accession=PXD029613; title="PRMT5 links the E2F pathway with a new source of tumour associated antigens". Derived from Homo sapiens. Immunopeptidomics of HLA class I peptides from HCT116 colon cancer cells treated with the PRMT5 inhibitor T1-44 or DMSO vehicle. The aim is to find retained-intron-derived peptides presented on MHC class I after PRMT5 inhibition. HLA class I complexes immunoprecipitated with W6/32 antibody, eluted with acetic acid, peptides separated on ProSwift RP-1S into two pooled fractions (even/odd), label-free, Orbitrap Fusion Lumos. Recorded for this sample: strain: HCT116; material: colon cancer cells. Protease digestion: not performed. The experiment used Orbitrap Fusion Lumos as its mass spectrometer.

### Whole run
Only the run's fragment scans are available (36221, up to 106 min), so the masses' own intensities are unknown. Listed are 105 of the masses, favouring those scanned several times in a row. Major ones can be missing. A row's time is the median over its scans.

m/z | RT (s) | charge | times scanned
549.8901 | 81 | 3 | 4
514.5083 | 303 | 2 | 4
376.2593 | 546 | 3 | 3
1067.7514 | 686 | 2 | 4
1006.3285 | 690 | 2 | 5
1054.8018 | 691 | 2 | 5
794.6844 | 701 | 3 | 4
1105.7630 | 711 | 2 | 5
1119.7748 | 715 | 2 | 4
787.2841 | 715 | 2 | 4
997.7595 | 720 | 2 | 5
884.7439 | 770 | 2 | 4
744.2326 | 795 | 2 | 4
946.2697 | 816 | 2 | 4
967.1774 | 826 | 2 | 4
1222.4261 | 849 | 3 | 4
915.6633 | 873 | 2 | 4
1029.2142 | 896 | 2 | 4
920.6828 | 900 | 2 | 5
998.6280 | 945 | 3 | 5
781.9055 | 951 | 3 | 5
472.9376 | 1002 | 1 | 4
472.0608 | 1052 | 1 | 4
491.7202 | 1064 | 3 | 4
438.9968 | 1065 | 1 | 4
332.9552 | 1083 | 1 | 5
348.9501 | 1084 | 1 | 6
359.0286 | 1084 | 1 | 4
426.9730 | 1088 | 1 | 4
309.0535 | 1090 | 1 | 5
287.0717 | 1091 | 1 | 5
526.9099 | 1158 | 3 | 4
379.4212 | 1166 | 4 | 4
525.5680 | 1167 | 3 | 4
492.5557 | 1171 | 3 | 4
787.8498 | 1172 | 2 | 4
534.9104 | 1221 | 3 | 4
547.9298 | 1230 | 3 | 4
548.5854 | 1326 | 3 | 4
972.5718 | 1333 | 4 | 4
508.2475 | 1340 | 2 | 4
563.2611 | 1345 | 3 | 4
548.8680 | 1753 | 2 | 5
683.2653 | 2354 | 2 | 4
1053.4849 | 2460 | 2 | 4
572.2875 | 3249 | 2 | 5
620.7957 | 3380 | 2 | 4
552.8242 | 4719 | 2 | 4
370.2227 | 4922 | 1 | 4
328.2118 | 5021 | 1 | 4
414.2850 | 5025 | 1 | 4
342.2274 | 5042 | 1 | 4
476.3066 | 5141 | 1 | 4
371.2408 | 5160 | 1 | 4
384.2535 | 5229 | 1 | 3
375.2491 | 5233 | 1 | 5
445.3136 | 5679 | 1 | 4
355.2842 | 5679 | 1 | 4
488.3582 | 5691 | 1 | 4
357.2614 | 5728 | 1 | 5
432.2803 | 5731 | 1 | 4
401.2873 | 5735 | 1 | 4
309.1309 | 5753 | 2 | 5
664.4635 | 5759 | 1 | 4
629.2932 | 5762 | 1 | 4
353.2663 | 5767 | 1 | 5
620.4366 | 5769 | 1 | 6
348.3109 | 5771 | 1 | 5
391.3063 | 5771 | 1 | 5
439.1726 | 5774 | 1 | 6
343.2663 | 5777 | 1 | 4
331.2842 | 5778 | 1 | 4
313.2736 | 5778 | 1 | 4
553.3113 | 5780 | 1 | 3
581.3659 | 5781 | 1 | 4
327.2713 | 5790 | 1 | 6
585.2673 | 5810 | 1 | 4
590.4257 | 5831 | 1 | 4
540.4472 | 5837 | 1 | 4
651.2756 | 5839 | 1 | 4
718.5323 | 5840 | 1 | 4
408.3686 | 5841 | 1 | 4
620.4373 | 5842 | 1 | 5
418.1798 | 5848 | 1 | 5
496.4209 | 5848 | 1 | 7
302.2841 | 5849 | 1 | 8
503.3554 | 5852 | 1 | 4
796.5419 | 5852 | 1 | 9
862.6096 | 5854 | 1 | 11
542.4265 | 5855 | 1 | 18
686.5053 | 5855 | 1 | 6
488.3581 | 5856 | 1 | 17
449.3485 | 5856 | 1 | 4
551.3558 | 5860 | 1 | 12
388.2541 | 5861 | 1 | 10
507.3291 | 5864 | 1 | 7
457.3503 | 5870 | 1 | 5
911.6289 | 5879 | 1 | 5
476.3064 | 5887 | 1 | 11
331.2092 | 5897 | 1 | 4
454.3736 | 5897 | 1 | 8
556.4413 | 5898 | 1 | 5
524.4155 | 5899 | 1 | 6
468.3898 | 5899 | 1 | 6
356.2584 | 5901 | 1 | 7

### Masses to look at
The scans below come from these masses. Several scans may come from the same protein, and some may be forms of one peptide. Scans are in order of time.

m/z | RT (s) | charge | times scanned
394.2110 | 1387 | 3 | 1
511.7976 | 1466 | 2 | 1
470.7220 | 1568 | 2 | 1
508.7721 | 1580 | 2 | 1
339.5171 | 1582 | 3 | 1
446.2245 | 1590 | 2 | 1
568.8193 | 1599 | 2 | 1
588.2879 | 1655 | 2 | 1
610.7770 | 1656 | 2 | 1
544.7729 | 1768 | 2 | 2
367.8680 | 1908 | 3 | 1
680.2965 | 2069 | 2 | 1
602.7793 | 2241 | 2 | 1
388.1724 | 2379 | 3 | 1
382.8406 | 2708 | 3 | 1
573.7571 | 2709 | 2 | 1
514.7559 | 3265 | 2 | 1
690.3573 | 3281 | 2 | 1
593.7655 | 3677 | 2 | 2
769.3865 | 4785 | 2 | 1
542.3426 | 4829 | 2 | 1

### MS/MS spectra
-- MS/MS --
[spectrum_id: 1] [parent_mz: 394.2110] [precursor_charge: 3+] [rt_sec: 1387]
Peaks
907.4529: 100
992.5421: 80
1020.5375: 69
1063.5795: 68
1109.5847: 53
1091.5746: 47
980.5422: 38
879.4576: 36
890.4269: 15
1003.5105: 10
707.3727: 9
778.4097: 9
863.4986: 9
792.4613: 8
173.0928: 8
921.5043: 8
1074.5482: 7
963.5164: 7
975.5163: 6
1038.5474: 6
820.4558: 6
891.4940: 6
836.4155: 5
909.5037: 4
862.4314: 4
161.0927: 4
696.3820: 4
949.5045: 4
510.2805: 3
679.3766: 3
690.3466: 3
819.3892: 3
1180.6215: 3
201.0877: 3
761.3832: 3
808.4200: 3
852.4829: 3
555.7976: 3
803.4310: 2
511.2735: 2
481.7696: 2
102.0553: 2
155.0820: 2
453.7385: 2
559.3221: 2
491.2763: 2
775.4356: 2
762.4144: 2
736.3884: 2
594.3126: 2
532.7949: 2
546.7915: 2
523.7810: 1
Sequence: AEQRHRELAA, 99%
Source protein: Probable ATP-dependent RNA helicase DHX40 (DHX40, Q8IX18)
Peaks accounted for:
102.0553: Imm-E
161.0927: y2
173.0928: a2
201.0877: b2
481.7696: y8-18^2
559.3221: y5
696.3820: y6
761.3832: b6-17
778.4097: b6
852.4829: y7
879.4576: a7
890.4269: b7-17
907.4529: b7
963.5164: y8-17
980.5422: y8
992.5421: a8
1003.5105: b8-17
1020.5375: b8
1063.5795: a9
1074.5482: b9-17
1091.5746: b9
1109.5847: y9
1180.6215: parent

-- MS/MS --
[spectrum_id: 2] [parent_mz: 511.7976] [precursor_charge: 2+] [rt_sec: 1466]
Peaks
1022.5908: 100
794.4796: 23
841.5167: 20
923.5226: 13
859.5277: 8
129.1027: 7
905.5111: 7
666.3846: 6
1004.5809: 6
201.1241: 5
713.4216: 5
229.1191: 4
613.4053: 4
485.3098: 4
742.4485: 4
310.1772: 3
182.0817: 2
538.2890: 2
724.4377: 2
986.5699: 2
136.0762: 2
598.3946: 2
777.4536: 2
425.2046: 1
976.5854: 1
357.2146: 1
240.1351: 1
Sequence: VEKKIDKY, 99%
Source protein: Large ribosomal subunit protein uL13 (RPL13A, P40429)
Peaks accounted for:
136.0762: Imm-Y
182.0817: y1
201.1241: a2
229.1191: b2
310.1772: y2
357.2146: b3
425.2046: y3
485.3098: b4
538.2890: y4
598.3946: b5
666.3846: y5
713.4216: b6
777.4536: y6-17
794.4796: y6
841.5167: b7
905.5111: y7-18
923.5226: y7
1022.5908: parent

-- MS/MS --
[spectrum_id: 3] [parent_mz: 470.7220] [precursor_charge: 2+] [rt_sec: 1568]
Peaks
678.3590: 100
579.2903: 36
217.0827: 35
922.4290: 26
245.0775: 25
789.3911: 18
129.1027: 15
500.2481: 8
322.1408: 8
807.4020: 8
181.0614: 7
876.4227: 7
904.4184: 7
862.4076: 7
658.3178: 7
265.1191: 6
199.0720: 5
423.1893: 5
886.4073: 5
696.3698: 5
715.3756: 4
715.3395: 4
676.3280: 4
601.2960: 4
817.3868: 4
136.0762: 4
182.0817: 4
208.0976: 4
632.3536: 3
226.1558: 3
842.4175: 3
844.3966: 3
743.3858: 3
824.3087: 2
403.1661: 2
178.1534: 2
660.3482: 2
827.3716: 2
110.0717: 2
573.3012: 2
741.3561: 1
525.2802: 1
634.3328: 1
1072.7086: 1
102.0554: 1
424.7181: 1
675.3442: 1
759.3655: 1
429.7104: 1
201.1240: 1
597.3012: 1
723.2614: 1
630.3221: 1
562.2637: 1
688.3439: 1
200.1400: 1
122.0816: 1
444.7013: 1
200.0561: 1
Sequence: DEVRTGTY, 99%
Source protein: Tubulin alpha-1A chain (TUBA1A, Q71U36) (or a close relative)
Peaks accounted for:
102.0554: Imm-E
136.0762: Imm-Y
182.0817: y1
217.0827: a2
245.0775: b2
265.1191: y2-18
322.1408: y3-18
423.1893: y4-18
500.2481: b4
573.3012: a5
579.2903: y5-18
597.3012: y5
601.2960: b5
630.3221: a6
658.3178: b6
678.3590: y6-18
696.3698: y6
741.3561: b7-18
759.3655: b7
807.4020: y7-18

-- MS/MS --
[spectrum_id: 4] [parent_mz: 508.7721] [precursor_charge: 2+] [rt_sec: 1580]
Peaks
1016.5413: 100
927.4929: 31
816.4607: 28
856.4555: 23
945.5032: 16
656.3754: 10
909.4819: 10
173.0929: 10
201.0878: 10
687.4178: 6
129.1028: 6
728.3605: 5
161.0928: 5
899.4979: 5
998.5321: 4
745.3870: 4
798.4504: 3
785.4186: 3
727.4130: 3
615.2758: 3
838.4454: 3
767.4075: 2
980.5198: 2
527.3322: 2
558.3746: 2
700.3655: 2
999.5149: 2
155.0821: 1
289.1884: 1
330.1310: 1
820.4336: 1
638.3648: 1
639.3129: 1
Sequence: AEEERLKAA, 99%
Source protein: Protein Spindly (SPDL1, Q96EA4)
Peaks accounted for:
161.0928: y2
173.0929: a2
201.0878: b2
289.1884: y3
330.1310: b3
527.3322: int. ERLK
558.3746: y5
615.2758: b5
687.4178: y6
700.3655: a6
728.3605: b6
798.4504: y7-18
816.4607: y7
838.4454: b7-18
856.4555: b7
899.4979: a8
909.4819: b8-18
927.4929: b8
945.5032: y8
1016.5413: parent

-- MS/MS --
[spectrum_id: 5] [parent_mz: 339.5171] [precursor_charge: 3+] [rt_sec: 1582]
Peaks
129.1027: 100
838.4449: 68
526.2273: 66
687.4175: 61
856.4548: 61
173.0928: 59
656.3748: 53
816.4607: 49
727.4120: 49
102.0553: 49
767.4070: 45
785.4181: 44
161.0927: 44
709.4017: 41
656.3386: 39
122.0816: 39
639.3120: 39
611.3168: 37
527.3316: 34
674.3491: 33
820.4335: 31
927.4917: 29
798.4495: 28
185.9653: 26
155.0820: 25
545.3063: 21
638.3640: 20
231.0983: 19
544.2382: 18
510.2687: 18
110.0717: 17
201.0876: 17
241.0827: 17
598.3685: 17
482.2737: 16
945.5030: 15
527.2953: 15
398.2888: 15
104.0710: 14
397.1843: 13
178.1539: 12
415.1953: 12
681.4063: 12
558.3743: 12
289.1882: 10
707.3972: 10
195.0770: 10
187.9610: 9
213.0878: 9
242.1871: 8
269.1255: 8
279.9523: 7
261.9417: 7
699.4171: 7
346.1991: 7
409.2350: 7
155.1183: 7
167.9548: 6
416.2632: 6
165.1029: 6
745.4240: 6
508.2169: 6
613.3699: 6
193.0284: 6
Sequence: EERIKEAAA, 90%
Source protein: Myomesin-1 (MYOM1, P52179)
Peaks accounted for:
102.0553: a1
161.0927: y2
231.0983: a2
241.0827: b2-18
397.1843: b3-18
398.2888: int. RIK
415.1953: b3
510.2687: b4-18
527.3316: int. ERIK
638.3640: b5-18
656.3748: b5
767.4070: b6-18
785.4181: b6
838.4449: b7-18
856.4548: b7
927.4917: b8

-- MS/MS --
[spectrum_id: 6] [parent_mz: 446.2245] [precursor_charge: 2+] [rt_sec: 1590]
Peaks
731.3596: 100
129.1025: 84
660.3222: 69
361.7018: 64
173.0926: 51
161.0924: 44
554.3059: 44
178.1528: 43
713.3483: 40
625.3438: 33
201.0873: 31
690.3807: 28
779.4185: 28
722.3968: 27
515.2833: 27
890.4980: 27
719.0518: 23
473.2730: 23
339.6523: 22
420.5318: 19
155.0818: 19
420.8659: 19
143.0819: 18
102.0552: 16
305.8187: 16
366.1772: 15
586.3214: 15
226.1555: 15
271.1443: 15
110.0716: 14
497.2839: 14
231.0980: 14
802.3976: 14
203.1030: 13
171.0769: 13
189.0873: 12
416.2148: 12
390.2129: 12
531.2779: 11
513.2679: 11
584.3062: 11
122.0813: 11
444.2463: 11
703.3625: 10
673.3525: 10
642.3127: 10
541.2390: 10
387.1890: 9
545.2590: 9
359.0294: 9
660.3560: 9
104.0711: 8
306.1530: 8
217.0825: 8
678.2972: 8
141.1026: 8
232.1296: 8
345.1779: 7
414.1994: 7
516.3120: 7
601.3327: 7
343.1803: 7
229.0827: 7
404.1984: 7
Sequence: SEKSVEAAA, 99%
Source protein: Parathymosin (PTMS, P20962)
Peaks accounted for:
102.0552: Imm-E
143.0819: y2-18
161.0924: y2
189.0873: a2
217.0825: b2
232.1296: y3
345.1779: b3
387.1890: int. SVEA
414.1994: b4-18
444.2463: int. EKSV
513.2679: b5-18
531.2779: b5
642.3127: b6-18
660.3222: b6
703.3625: a7
713.3483: b7-18
731.3596: b7
802.3976: b8

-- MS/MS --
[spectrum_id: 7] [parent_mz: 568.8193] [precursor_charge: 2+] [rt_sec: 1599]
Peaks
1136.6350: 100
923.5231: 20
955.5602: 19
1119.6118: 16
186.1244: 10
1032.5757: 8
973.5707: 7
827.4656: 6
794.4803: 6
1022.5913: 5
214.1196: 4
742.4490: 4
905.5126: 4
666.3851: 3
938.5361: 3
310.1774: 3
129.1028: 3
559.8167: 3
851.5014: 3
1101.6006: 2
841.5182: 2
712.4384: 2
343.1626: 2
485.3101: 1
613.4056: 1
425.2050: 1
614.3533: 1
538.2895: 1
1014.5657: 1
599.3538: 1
Against scan 2, this peptide measures about 114.04 Da heavier. The peaks in common include scan 2's y2, y3, y4, y5, y6 and y7. Shifted by that mass: scan 2's b2 to 343.1626 (b3 here), b4 to 599.3538 (b5 here), b5 to 712.4384 (b6 here), b6 to 827.4656 (b7 here), b7 to 955.5602 (b8 here).
Sequence: NVEKKIDKY, 99%
Source protein: Large ribosomal subunit protein uL13 (RPL13A, P40429)
Peaks accounted for:
186.1244: a2
214.1196: b2
310.1774: y2
343.1626: b3
425.2050: y3
485.3101: int. VEKK
538.2895: y4
559.8167: parent-18^2
599.3538: b5
666.3851: y5
712.4384: b6
794.4803: y6
827.4656: b7
905.5126: y7-18
923.5231: y7
938.5361: b8-17
955.5602: b8
1022.5913: y8
1136.6350: parent

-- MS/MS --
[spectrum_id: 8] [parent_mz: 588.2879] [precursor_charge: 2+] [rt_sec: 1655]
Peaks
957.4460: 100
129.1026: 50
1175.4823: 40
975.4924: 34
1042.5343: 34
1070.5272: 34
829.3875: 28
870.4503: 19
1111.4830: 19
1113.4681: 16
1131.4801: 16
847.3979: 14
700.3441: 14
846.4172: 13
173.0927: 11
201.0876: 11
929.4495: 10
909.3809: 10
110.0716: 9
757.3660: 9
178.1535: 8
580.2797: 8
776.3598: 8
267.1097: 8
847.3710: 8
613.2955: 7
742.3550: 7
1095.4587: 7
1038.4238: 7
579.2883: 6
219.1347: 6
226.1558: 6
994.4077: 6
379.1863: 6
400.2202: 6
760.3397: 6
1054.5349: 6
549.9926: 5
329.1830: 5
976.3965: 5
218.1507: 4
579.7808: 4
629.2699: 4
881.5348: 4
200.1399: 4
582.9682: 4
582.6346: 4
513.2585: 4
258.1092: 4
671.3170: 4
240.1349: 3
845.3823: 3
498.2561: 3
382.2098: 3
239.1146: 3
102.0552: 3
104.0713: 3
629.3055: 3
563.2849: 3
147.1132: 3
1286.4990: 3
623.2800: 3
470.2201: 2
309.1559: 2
Sequence: AEKAYHEQLS, 99%
Source protein: Tubulin alpha-1A chain (TUBA1A, Q71U36) (or a close relative)
Peaks accounted for:
102.0552: Imm-E
110.0716: Imm-H
173.0927: a2
200.1399: int. KA
201.0876: b2
219.1347: y2
239.1146: int. HE-28
258.1092: int. EQ
267.1097: int. HE
329.1830: b3
382.2098: b4-18
400.2202: b4
470.2201: b8-18^2
563.2849: b5
579.2883: parent-18^2
579.7808: parent-17^2
613.2955: y5
700.3441: b6
776.3598: y6
829.3875: b7
847.3979: y7
929.4495: a8
957.4460: b8
975.4924: y8
1042.5343: a9
1070.5272: b9

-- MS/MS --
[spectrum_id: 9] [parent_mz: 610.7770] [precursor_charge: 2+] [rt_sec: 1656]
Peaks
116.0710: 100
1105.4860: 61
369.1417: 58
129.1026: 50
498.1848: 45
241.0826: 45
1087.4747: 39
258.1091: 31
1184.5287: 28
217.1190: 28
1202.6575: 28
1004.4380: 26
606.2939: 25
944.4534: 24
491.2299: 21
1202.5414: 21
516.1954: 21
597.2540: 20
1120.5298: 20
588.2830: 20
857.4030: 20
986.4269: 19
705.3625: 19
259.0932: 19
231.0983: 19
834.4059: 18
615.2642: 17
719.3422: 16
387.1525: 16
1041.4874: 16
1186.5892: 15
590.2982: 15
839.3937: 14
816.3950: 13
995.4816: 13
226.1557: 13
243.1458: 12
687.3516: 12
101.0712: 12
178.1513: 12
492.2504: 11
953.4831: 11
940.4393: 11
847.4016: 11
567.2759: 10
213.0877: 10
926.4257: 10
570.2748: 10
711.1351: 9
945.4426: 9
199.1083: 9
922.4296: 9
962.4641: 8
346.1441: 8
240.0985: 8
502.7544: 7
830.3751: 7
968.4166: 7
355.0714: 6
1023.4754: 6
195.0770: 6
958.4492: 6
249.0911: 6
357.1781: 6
Sequence: EEQEVNKM[Oxidation]TP, 99%
Source protein: Bargin (BARGIN, Q6ZT62) (or a close relative)
Peaks accounted for:
101.0712: Imm-Q
116.0710: y1
199.1083: y2-18
217.1190: y2
231.0983: a2
240.0985: int. EQ-18
241.0826: b2-18
243.1458: int. NK
249.0911: int. M[Oxidation]T
258.1091: int. EQ
259.0932: b2
346.1441: y3-18
357.1781: int. QEV
369.1417: b3-18
387.1525: b3
491.2299: int. NKM[Oxidation]T
492.2504: y4
498.1848: b4-18
516.1954: b4
588.2830: y5-18
597.2540: b5-18
606.2939: y5
615.2642: b5
687.3516: y6-18
705.3625: y6
816.3950: y7-18
834.4059: y7
839.3937: b7-18
857.4030: b7
940.4393: b8-64
944.4534: y8-18
945.4426: y8-17
962.4641: y8
986.4269: b8-18
1004.4380: b8
1041.4874: b9-64
1087.4747: b9-18
1105.4860: b9

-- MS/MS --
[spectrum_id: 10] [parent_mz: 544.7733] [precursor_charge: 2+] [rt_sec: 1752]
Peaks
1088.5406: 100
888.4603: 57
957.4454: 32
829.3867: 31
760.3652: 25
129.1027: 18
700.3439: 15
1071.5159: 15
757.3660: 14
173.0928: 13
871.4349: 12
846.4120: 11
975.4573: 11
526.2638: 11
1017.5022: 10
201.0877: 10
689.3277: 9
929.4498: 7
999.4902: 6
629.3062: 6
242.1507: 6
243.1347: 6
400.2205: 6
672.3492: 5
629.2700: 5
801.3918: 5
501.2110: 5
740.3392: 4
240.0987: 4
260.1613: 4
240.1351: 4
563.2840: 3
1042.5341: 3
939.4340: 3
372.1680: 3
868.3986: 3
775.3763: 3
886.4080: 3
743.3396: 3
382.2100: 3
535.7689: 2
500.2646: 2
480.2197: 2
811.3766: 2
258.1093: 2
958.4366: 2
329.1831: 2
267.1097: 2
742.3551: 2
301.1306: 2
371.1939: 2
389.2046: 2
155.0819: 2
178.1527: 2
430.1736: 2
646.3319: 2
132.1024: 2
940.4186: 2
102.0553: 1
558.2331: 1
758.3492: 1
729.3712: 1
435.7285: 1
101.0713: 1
Relative to scan 8, the neutral mass is about 87.03 Da lighter. The peaks in common include scan 8's b2, b3, b4, b5, b6, b7 and b8. Shifted by that mass: that scan's y2 to 132.1024 (y1 here), y5 to 526.2638 (y4 here), y6 to 689.3277 (y5 here), y7 to 760.3652 (y6 here), y8 to 888.4603 (y7 here).
Sequence: AEKAYHEQL, 99%
Source protein: Tubulin alpha-1A chain (TUBA1A, Q71U36) (or a close relative)
Peaks accounted for:
101.0713: Imm-Q
102.0553: Imm-E
132.1024: y1
173.0928: a2
201.0877: b2
240.0987: int. EQ-18
242.1507: y2-18
243.1347: y2-17
258.1093: int. EQ
260.1613: y2
267.1097: int. HE
301.1306: int. YH
329.1831: b3
371.1939: y3-18
372.1680: int. AYH
382.2100: b4-18
389.2046: y3
400.2205: b4
430.1736: int. YHE
435.7285: y7-18^2
500.2646: int. KAYH
501.2110: int. AYHE
526.2638: y4
535.7689: parent-18^2
558.2331: int. YHEQ
563.2840: b5
672.3492: a6
689.3277: y5
700.3439: b6
742.3551: y6-18
743.3396: y6-17
760.3652: y6
801.3918: a7
811.3766: b7-18
829.3867: b7
871.4349: y7-17
888.4603: y7
929.4498: a8
939.4340: b8-18
940.4186: b8-17
957.4454: b8
999.4902: y8-18
1017.5022: y8
1088.5406: parent

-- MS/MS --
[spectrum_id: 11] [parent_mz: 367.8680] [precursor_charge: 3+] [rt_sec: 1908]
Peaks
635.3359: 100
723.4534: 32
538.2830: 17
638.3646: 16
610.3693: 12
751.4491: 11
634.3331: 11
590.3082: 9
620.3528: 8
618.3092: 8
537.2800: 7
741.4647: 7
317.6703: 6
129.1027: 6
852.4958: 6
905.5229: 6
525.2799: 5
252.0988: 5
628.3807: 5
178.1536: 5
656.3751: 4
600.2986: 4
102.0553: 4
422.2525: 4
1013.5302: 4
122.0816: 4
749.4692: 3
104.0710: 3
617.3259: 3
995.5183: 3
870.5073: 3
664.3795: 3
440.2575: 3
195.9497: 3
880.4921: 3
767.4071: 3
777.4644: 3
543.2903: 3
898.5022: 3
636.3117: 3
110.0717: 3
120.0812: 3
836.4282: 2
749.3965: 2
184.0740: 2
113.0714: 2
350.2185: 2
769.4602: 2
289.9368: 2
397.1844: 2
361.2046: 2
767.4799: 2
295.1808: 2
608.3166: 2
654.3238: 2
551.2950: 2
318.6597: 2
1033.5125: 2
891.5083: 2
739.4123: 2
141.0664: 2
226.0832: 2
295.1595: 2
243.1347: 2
Sequence: EERKILENA, 99%
Source protein: Signal transducer and activator of transcription 1-alpha/beta (STAT1, P42224)
Peaks accounted for:
102.0553: a1
397.1844: b3-18
525.2799: b4-18
543.2903: b4
628.3807: a5
638.3646: b5-18
656.3751: b5
741.4647: a6
751.4491: b6-18
769.4602: b6
870.5073: a7
880.4921: b7-18
898.5022: b7
995.5183: b8-17

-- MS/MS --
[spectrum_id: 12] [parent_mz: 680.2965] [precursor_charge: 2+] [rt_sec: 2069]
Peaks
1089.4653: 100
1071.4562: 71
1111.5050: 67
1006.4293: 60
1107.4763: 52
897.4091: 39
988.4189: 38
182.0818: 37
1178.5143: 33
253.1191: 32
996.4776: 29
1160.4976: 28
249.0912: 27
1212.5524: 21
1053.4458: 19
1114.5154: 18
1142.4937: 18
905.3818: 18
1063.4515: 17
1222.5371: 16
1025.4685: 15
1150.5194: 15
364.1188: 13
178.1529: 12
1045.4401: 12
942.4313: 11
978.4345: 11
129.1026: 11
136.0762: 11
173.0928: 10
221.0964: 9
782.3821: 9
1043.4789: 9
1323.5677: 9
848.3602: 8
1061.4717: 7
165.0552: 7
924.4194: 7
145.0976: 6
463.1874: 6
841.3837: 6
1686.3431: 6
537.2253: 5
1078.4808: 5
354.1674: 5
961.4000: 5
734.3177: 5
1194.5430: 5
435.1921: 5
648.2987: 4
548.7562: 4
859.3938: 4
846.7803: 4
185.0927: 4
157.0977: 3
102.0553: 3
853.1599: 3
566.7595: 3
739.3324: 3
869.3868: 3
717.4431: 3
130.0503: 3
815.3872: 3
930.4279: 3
Sequence: M[Oxidation]TDVDRNGTTAY, 99%
Source protein: CD44 antigen (CD44, P16070)
Peaks accounted for:
136.0762: Imm-Y
145.0976: int. TA-28
173.0928: int. TA
182.0818: y1
185.0927: b2-64
221.0964: a2
249.0912: b2
253.1191: y2
354.1674: y3
364.1188: b3
435.1921: a4
463.1874: b4
648.2987: parent-64^2
734.3177: b6
782.3821: y7
841.3837: b8-64
848.3602: b7
897.4091: y8
905.3818: b8
942.4313: b9-64
978.4345: a9
988.4189: b9-18
996.4776: y9
1006.4293: b9
1043.4789: b10-64
1089.4653: b10-18
1107.4763: b10
1111.5050: y10
1114.5154: b11-64
1150.5194: a11
1160.4976: b11-18
1178.5143: b11
1194.5430: y11-18
1212.5524: y11

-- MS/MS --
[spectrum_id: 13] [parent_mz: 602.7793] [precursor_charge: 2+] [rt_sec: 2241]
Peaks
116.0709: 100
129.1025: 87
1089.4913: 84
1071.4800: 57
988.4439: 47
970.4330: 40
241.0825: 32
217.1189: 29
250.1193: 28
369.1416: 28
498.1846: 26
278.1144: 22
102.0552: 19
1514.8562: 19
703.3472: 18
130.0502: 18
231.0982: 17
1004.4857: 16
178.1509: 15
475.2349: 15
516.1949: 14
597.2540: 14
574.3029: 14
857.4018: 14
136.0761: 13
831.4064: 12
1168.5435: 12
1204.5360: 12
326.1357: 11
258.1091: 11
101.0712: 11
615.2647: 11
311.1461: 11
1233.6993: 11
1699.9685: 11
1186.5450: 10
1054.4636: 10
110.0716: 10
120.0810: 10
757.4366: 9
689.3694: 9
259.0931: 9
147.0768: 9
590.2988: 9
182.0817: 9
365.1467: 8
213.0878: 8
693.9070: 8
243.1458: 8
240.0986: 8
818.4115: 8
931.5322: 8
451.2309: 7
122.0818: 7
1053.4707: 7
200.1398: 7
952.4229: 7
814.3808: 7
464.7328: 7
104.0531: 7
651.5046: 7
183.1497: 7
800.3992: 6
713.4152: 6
Compared with scan 9, the neutral mass is about 16.00 Da lighter. Shared peaks include scan 9's b2, b4, b5, b7, y1 and y2. Moved by the same mass: that scan's b8 to 988.4439, b9 to 1089.4913, y5 to 590.2988, y6 to 689.3694, y7 to 818.4115.
Sequence: EEQEVNKMTP, 98%
Source protein: Bargin (BARGIN, Q6ZT62) (or a close relative)
Peaks accounted for:
101.0712: Imm-Q
102.0552: a1
104.0531: Imm-M
116.0709: y1
217.1189: y2
231.0982: a2
240.0986: int. EQ-18
241.0825: b2-18
243.1458: int. NK
258.1091: int. EQ
259.0931: b2
369.1416: b3-18
464.7328: y8-18^2
475.2349: int. NKMT
498.1846: b4-18
516.1949: b4
590.2988: y5
597.2540: b5-18
615.2647: b5
689.3694: y6
800.3992: y7-18
818.4115: y7
857.4018: b7
970.4330: b8-18
988.4439: b8
1071.4800: b9-18
1089.4913: b9

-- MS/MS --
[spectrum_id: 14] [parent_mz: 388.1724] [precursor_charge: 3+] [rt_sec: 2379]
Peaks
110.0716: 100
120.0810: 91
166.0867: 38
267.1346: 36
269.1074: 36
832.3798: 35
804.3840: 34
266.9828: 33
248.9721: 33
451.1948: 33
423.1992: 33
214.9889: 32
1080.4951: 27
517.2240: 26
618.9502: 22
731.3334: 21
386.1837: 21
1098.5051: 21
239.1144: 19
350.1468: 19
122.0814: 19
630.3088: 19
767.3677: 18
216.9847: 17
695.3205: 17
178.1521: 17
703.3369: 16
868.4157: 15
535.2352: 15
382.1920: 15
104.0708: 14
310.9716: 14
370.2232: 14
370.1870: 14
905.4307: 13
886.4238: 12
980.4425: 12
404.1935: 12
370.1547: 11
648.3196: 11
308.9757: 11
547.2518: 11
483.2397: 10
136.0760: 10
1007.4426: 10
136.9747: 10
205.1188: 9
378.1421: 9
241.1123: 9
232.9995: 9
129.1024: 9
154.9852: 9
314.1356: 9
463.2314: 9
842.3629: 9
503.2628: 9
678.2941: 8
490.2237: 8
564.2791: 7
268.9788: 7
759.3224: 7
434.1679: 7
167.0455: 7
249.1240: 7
Sequence: M[Oxidation]ETHIMHTF, 99%
Source protein: Riboflavin kinase (RFK, Q969G6)
Peaks accounted for:
110.0716: Imm-H
120.0810: Imm-F
166.0867: y1
249.1240: y2-18
267.1346: y2
314.1356: b3-64
370.1547: int. MHT
382.1920: int. HIM
386.1837: y3-18
404.1935: y3
451.1948: b4-64
483.2397: int. THIM
517.2240: y4-18
535.2352: y4
564.2791: b5-64
630.3088: y5-18
648.3196: y5
695.3205: b6-64
759.3224: b6
767.3677: y6-18
832.3798: b7-64
868.4157: y7-18
886.4238: y7

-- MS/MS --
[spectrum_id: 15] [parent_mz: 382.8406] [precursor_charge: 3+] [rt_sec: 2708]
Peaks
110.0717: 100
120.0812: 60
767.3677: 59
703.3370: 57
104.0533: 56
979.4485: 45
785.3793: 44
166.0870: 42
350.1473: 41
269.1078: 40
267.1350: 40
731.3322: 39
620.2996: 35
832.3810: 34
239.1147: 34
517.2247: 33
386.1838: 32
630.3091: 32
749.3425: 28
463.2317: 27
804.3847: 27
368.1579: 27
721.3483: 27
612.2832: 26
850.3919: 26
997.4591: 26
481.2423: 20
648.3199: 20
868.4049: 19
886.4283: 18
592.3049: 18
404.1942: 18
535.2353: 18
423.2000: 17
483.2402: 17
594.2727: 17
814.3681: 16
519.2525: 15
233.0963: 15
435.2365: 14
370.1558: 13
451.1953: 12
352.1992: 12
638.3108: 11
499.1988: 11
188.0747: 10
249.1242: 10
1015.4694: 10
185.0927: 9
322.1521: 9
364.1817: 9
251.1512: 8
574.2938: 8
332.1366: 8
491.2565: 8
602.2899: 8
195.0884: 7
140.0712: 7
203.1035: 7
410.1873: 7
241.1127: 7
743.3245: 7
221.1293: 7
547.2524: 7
Against scan 14, the neutral mass is about 16.00 Da lighter. Recurring here: that scan's y1, y2, y3, y4, y5 and y7. Moved by the same mass: scan 14's b6 to 743.3245.
Sequence: METHIMHTF, 99%
Source protein: Riboflavin kinase (RFK, Q969G6)
Peaks accounted for:
104.0533: Imm-M
110.0717: Imm-H
120.0812: Imm-F
166.0870: y1
233.0963: a2
239.1147: int. TH
241.1127: int. MH-28
249.1242: y2-18
251.1512: int. HI
267.1350: y2
269.1078: int. MH
350.1473: int. ETH-18
352.1992: int. THI
368.1579: int. ETH
370.1558: int. MHT
386.1838: y3-18
404.1942: y3
481.2423: int. ETHI
483.2402: int. THIM
499.1988: b4
517.2247: y4-18
519.2525: int. HIMH
535.2353: y4
594.2727: b5-18
612.2832: b5
630.3091: y5-18
648.3199: y5
743.3245: b6
767.3677: y6-18
785.3793: y6
886.4283: y7
997.4591: y8-18
1015.4694: y8

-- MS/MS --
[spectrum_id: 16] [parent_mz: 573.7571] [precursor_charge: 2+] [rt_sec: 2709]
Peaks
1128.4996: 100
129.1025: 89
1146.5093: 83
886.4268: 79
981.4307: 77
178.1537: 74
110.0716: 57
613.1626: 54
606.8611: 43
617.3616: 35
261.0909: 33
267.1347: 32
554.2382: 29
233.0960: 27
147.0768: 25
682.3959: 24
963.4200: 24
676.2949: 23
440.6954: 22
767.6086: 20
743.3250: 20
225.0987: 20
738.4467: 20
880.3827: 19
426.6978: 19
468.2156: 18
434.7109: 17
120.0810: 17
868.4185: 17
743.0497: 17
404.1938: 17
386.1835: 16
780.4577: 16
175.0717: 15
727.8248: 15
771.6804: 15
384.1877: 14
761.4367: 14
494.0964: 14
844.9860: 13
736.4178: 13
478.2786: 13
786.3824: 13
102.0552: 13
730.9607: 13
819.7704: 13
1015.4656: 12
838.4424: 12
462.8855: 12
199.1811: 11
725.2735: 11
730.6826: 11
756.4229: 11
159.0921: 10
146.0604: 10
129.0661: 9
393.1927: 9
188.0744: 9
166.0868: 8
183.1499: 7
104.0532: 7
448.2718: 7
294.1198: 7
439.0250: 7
The same neutral mass as scan 15, in a different charge state and at about the same time. The peaks in common include that scan's b6, y1, y2, y3, y7 and y8.
Sequence: METHIMHTF, 99%
Source protein: Riboflavin kinase (RFK, Q969G6)
Peaks accounted for:
102.0552: Imm-E
104.0532: Imm-M
110.0716: Imm-H
120.0810: Imm-F
166.0868: y1
233.0960: a2
261.0909: b2
267.1347: y2
384.1877: y6-18^2
386.1835: y3-18
393.1927: y6^2
404.1938: y3
434.7109: y7-18^2
440.6954: b7^2
743.3250: b6
868.4185: y7-18
880.3827: b7
886.4268: y7
963.4200: b8-18
981.4307: b8
1015.4656: y8
1146.5093: parent

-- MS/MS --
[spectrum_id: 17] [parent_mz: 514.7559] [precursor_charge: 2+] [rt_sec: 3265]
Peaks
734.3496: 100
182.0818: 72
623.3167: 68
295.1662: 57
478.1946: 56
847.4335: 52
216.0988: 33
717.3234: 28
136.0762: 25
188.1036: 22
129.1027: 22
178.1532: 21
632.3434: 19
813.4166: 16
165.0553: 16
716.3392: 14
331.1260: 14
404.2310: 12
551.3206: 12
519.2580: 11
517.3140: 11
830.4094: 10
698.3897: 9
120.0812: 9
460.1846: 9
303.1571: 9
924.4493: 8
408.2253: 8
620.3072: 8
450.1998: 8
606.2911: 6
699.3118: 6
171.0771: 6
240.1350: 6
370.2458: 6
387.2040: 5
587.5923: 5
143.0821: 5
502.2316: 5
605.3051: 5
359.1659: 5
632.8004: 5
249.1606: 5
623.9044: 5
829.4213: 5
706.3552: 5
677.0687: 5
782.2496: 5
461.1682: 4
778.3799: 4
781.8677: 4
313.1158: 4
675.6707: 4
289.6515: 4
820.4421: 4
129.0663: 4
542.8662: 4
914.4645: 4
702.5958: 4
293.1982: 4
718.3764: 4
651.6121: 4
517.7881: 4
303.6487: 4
Sequence: NTDFKQLY, 99%
Source protein: Casein kinase II subunit alpha (CSNK2A1, P68400) (or a close relative)
Peaks accounted for:
120.0812: Imm-F
136.0762: Imm-Y
182.0818: y1
188.1036: a2
216.0988: b2
295.1662: y2
303.6487: b5^2
313.1158: b3-18
331.1260: b3
359.1659: b6-17^2
370.2458: int. KQL
404.2310: int. FKQ
450.1998: a4
460.1846: b4-18
461.1682: b4-17
478.1946: b4
517.3140: int. FKQL
519.2580: int. DFKQ
551.3206: y4
606.2911: b5
698.3897: y5
706.3552: a6
716.3392: b6-18
717.3234: b6-17
734.3496: b6
813.4166: y6
829.4213: b7-18
830.4094: b7-17
847.4335: b7
914.4645: y7

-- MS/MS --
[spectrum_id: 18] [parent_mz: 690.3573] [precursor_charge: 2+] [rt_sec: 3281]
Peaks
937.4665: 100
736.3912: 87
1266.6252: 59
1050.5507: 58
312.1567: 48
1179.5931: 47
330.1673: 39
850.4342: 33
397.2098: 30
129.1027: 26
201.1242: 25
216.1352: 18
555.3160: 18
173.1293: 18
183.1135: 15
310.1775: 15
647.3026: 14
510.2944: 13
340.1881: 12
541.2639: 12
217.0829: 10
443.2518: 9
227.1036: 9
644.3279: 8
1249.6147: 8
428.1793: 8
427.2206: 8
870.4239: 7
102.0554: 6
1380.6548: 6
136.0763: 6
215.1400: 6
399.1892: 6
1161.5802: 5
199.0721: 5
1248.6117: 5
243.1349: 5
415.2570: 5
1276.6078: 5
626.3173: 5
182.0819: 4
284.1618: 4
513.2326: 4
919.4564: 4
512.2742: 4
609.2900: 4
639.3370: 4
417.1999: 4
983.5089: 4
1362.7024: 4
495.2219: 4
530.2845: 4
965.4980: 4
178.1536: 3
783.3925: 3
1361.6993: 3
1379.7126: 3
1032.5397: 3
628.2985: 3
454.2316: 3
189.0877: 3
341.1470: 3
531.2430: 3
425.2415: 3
Sequence: LSELSNPEISKY, 99%
Source protein: DmX-like protein 1 (DMXL1, Q9Y485)
Peaks accounted for:
102.0554: Imm-E
136.0763: Imm-Y
173.1293: a2
182.0819: y1
183.1135: b2-18
189.0877: int. SE-28
199.0721: int. SE-18
201.1242: b2
215.1400: int. EL-28
216.1352: int. SK
217.0829: int. SE
227.1036: int. PE
243.1349: int. EL
310.1775: y2
312.1567: b3-18
330.1673: b3
340.1881: int. PEI
341.1470: int. NPE
397.2098: y3
415.2570: a4
417.1999: int. SELS
425.2415: b4-18
427.2206: int. PEIS
428.1793: int. SNPE
443.2518: b4
454.2316: int. NPEI
510.2944: y4
512.2742: b5-18
530.2845: b5
555.3160: int. PEISK
626.3173: b6-18
639.3370: y5
644.3279: b6
736.3912: y6
850.4342: y7
870.4239: b8
919.4564: y8-18
937.4665: y8
965.4980: b9-18
983.5089: b9
1032.5397: y9-18
1050.5507: y9
1161.5802: y10-18
1179.5931: y10
1248.6117: y11-18
1249.6147: y11-18 13C
1266.6252: y11
1379.7126: parent

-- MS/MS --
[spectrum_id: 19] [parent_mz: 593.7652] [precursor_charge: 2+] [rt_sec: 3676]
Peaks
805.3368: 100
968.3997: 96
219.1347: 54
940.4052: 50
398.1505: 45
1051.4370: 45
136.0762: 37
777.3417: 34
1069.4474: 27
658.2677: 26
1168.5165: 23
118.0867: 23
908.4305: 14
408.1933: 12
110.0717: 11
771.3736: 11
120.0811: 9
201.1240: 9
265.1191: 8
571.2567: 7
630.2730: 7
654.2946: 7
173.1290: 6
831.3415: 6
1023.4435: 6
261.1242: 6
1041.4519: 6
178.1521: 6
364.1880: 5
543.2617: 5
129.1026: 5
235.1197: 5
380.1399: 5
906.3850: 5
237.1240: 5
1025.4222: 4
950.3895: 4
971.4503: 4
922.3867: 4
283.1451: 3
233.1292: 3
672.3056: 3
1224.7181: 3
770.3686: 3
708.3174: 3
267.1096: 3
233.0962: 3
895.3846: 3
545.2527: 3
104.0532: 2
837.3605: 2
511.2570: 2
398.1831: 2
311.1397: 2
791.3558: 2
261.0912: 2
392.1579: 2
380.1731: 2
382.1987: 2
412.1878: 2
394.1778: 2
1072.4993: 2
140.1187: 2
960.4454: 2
Sequence: MEHPYFYTV, 99%
Source protein: Casein kinase II subunit alpha (CSNK2A1, P68400) (or a close relative)
Peaks accounted for:
104.0532: Imm-M
110.0717: Imm-H
118.0867: y1
120.0811: Imm-F
136.0762: Imm-Y
201.1240: y2-18
219.1347: y2
233.0962: a2
233.1292: int. PY-28
235.1197: int. HP
237.1240: int. YT-28
261.0912: b2
261.1242: int. PY
265.1191: int. YT
267.1096: int. EH
283.1451: int. YF-28
311.1397: int. YF
364.1880: y3-18
380.1399: b3-18
382.1987: y3
394.1778: int. FYT-18
398.1505: b3
398.1831: int. HPY
408.1933: int. PYF
412.1878: int. FYT
511.2570: y4-18
545.2527: int. HPYF
571.2567: int. PYFY
630.2730: a5
658.2677: b5
672.3056: int. PYFYT
771.3736: y6-18
777.3417: a6
805.3368: b6
908.4305: y7-18
940.4052: a7
950.3895: b7-18
968.3997: b7
1041.4519: a8
1051.4370: b8-18
1069.4474: b8

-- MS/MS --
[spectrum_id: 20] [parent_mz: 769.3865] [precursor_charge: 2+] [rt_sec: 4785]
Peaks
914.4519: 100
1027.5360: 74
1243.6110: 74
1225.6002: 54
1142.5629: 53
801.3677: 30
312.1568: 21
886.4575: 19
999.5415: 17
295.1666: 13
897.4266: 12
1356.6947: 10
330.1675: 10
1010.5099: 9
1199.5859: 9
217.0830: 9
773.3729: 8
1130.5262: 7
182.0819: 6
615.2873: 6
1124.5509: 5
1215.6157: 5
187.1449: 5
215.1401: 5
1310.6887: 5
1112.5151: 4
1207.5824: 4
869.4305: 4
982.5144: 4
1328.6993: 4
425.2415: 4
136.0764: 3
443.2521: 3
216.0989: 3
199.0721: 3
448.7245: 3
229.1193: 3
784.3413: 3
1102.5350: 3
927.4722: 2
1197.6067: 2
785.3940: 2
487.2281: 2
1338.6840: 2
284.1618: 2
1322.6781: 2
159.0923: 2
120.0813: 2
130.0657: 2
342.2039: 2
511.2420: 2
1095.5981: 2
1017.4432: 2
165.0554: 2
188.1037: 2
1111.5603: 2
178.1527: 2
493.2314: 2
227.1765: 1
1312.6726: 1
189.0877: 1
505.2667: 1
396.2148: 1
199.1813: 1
Sequence: NTDRQWLIDTLY, 99%
Source protein: 26S proteasome non-ATPase regulatory subunit 13 (PSMD13, Q9UNM6)
Peaks accounted for:
136.0764: Imm-Y
159.0923: Imm-W
182.0819: y1
187.1449: int. TL-28
188.1037: a2
189.0877: int. TD-28
199.0721: b2-17
199.1813: int. LI-28
215.1401: int. TL
216.0989: b2
217.0830: int. TD
227.1765: int. LI
229.1193: int. ID
295.1666: y2
312.1568: int. IDT-18
330.1675: int. IDT
342.2039: int. LID
396.2148: y3
443.2521: int. LIDT
448.7245: b7-18^2
487.2281: b4
493.2314: y4-18
505.2667: b8-18^2
511.2420: y4
615.2873: b5
773.3729: a6
784.3413: b6-17
801.3677: b6
886.4575: a7
897.4266: b7-17
914.4519: b7
999.5415: a8
1010.5099: b8-17
1027.5360: b8
1124.5509: b9-18
1142.5629: b9
1215.6157: a10
1225.6002: b10-18
1243.6110: b10
1322.6781: y10
1328.6993: a11
1338.6840: b11-18
1356.6947: b11

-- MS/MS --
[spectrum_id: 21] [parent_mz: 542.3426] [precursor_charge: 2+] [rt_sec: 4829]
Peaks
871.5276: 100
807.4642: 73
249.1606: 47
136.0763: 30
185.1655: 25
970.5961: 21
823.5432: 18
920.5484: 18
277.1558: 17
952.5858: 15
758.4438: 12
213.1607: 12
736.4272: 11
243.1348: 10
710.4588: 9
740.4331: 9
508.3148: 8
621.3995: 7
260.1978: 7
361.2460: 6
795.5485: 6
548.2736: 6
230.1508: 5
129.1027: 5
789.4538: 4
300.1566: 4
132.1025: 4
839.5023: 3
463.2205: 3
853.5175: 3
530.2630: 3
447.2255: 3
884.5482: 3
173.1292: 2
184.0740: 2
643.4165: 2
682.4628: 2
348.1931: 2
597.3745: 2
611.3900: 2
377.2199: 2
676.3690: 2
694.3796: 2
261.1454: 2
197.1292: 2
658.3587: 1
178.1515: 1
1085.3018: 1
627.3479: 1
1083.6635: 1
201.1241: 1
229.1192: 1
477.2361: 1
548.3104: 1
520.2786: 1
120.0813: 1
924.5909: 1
Sequence: IVLDRLIEL, 99%
Source protein: Coatomer subunit beta (COPB1, P53618)
Peaks accounted for:
132.1025: y1
185.1655: a2
201.1241: int. LD-28
213.1607: b2
229.1192: int. LD
243.1348: y2-18
261.1454: y2
597.3745: b5
643.4165: y5
682.4628: a6
710.4588: b6
740.4331: y6-18
758.4438: y6
795.5485: a7
823.5432: b7
853.5175: y7-18
871.5276: y7
924.5909: a8
952.5858: b8
970.5961: y8
Probably mixed in: YLADIFTKL [z=2] - y2 260.1978, b2 277.1558, b3 348.1931, y3 361.2460, b4 463.2205, y4 508.3148, y5 621.3995, y6 736.4272, y7 807.4642, y8 920.5484

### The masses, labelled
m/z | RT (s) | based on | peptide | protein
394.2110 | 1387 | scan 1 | AEQRHRELAA | DHX40
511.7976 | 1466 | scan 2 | VEKKIDKY | RPL13A
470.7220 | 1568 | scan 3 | DEVRTGTY | TUBA1A (or a close relative)
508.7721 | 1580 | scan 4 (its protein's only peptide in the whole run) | AEEERLKAA | SPDL1 (rests on one peptide)
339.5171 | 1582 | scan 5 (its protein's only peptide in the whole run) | EERIKEAAA | MYOM1 (rests on one peptide)
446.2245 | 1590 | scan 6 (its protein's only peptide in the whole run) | SEKSVEAAA | PTMS (rests on one peptide)
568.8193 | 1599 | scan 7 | NVEKKIDKY | RPL13A
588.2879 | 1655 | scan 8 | AEKAYHEQLS | TUBA1A (or a close relative)
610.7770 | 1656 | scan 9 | EEQEVNKM[Oxidation]TP | BARGIN (or a close relative)
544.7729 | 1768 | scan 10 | AEKAYHEQL | TUBA1A (or a close relative)
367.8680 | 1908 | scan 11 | EERKILENA | STAT1
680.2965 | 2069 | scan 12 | M[Oxidation]TDVDRNGTTAY | CD44
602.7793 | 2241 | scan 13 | EEQEVNKMTP | BARGIN (or a close relative)
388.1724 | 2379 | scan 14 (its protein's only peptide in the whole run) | M[Oxidation]ETHIMHTF | RFK (rests on one peptide)
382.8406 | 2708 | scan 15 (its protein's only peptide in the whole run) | METHIMHTF | RFK (rests on one peptide)
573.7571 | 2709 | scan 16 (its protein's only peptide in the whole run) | METHIMHTF | RFK (rests on one peptide)
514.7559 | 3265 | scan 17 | NTDFKQLY | CSNK2A1 (or a close relative)
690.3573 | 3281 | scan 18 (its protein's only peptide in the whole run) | LSELSNPEISKY | DMXL1 (rests on one peptide)
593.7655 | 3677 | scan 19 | MEHPYFYTV | CSNK2A1 (or a close relative)
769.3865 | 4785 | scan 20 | NTDRQWLIDTLY | PSMD13
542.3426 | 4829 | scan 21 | IVLDRLIEL | COPB1

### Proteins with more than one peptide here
- Scans 2 and 7: 2 peptides of Large ribosomal subunit protein uL13 (RPL13A, P40429). These scans cover residues 184-192 of its 203 residues.
- Scans 3, 8 and 10: 3 peptides of Tubulin alpha-1A chain (TUBA1A, Q71U36). These scans cover residues 76-83 and 278-287 of its 451 residues. Each could also come from a close relative.
- Scans 17 and 19: 2 peptides of Casein kinase II subunit alpha (CSNK2A1, P68400). These scans cover residues 118-125 and 319-327 of its 391 residues. Each could also come from a close relative.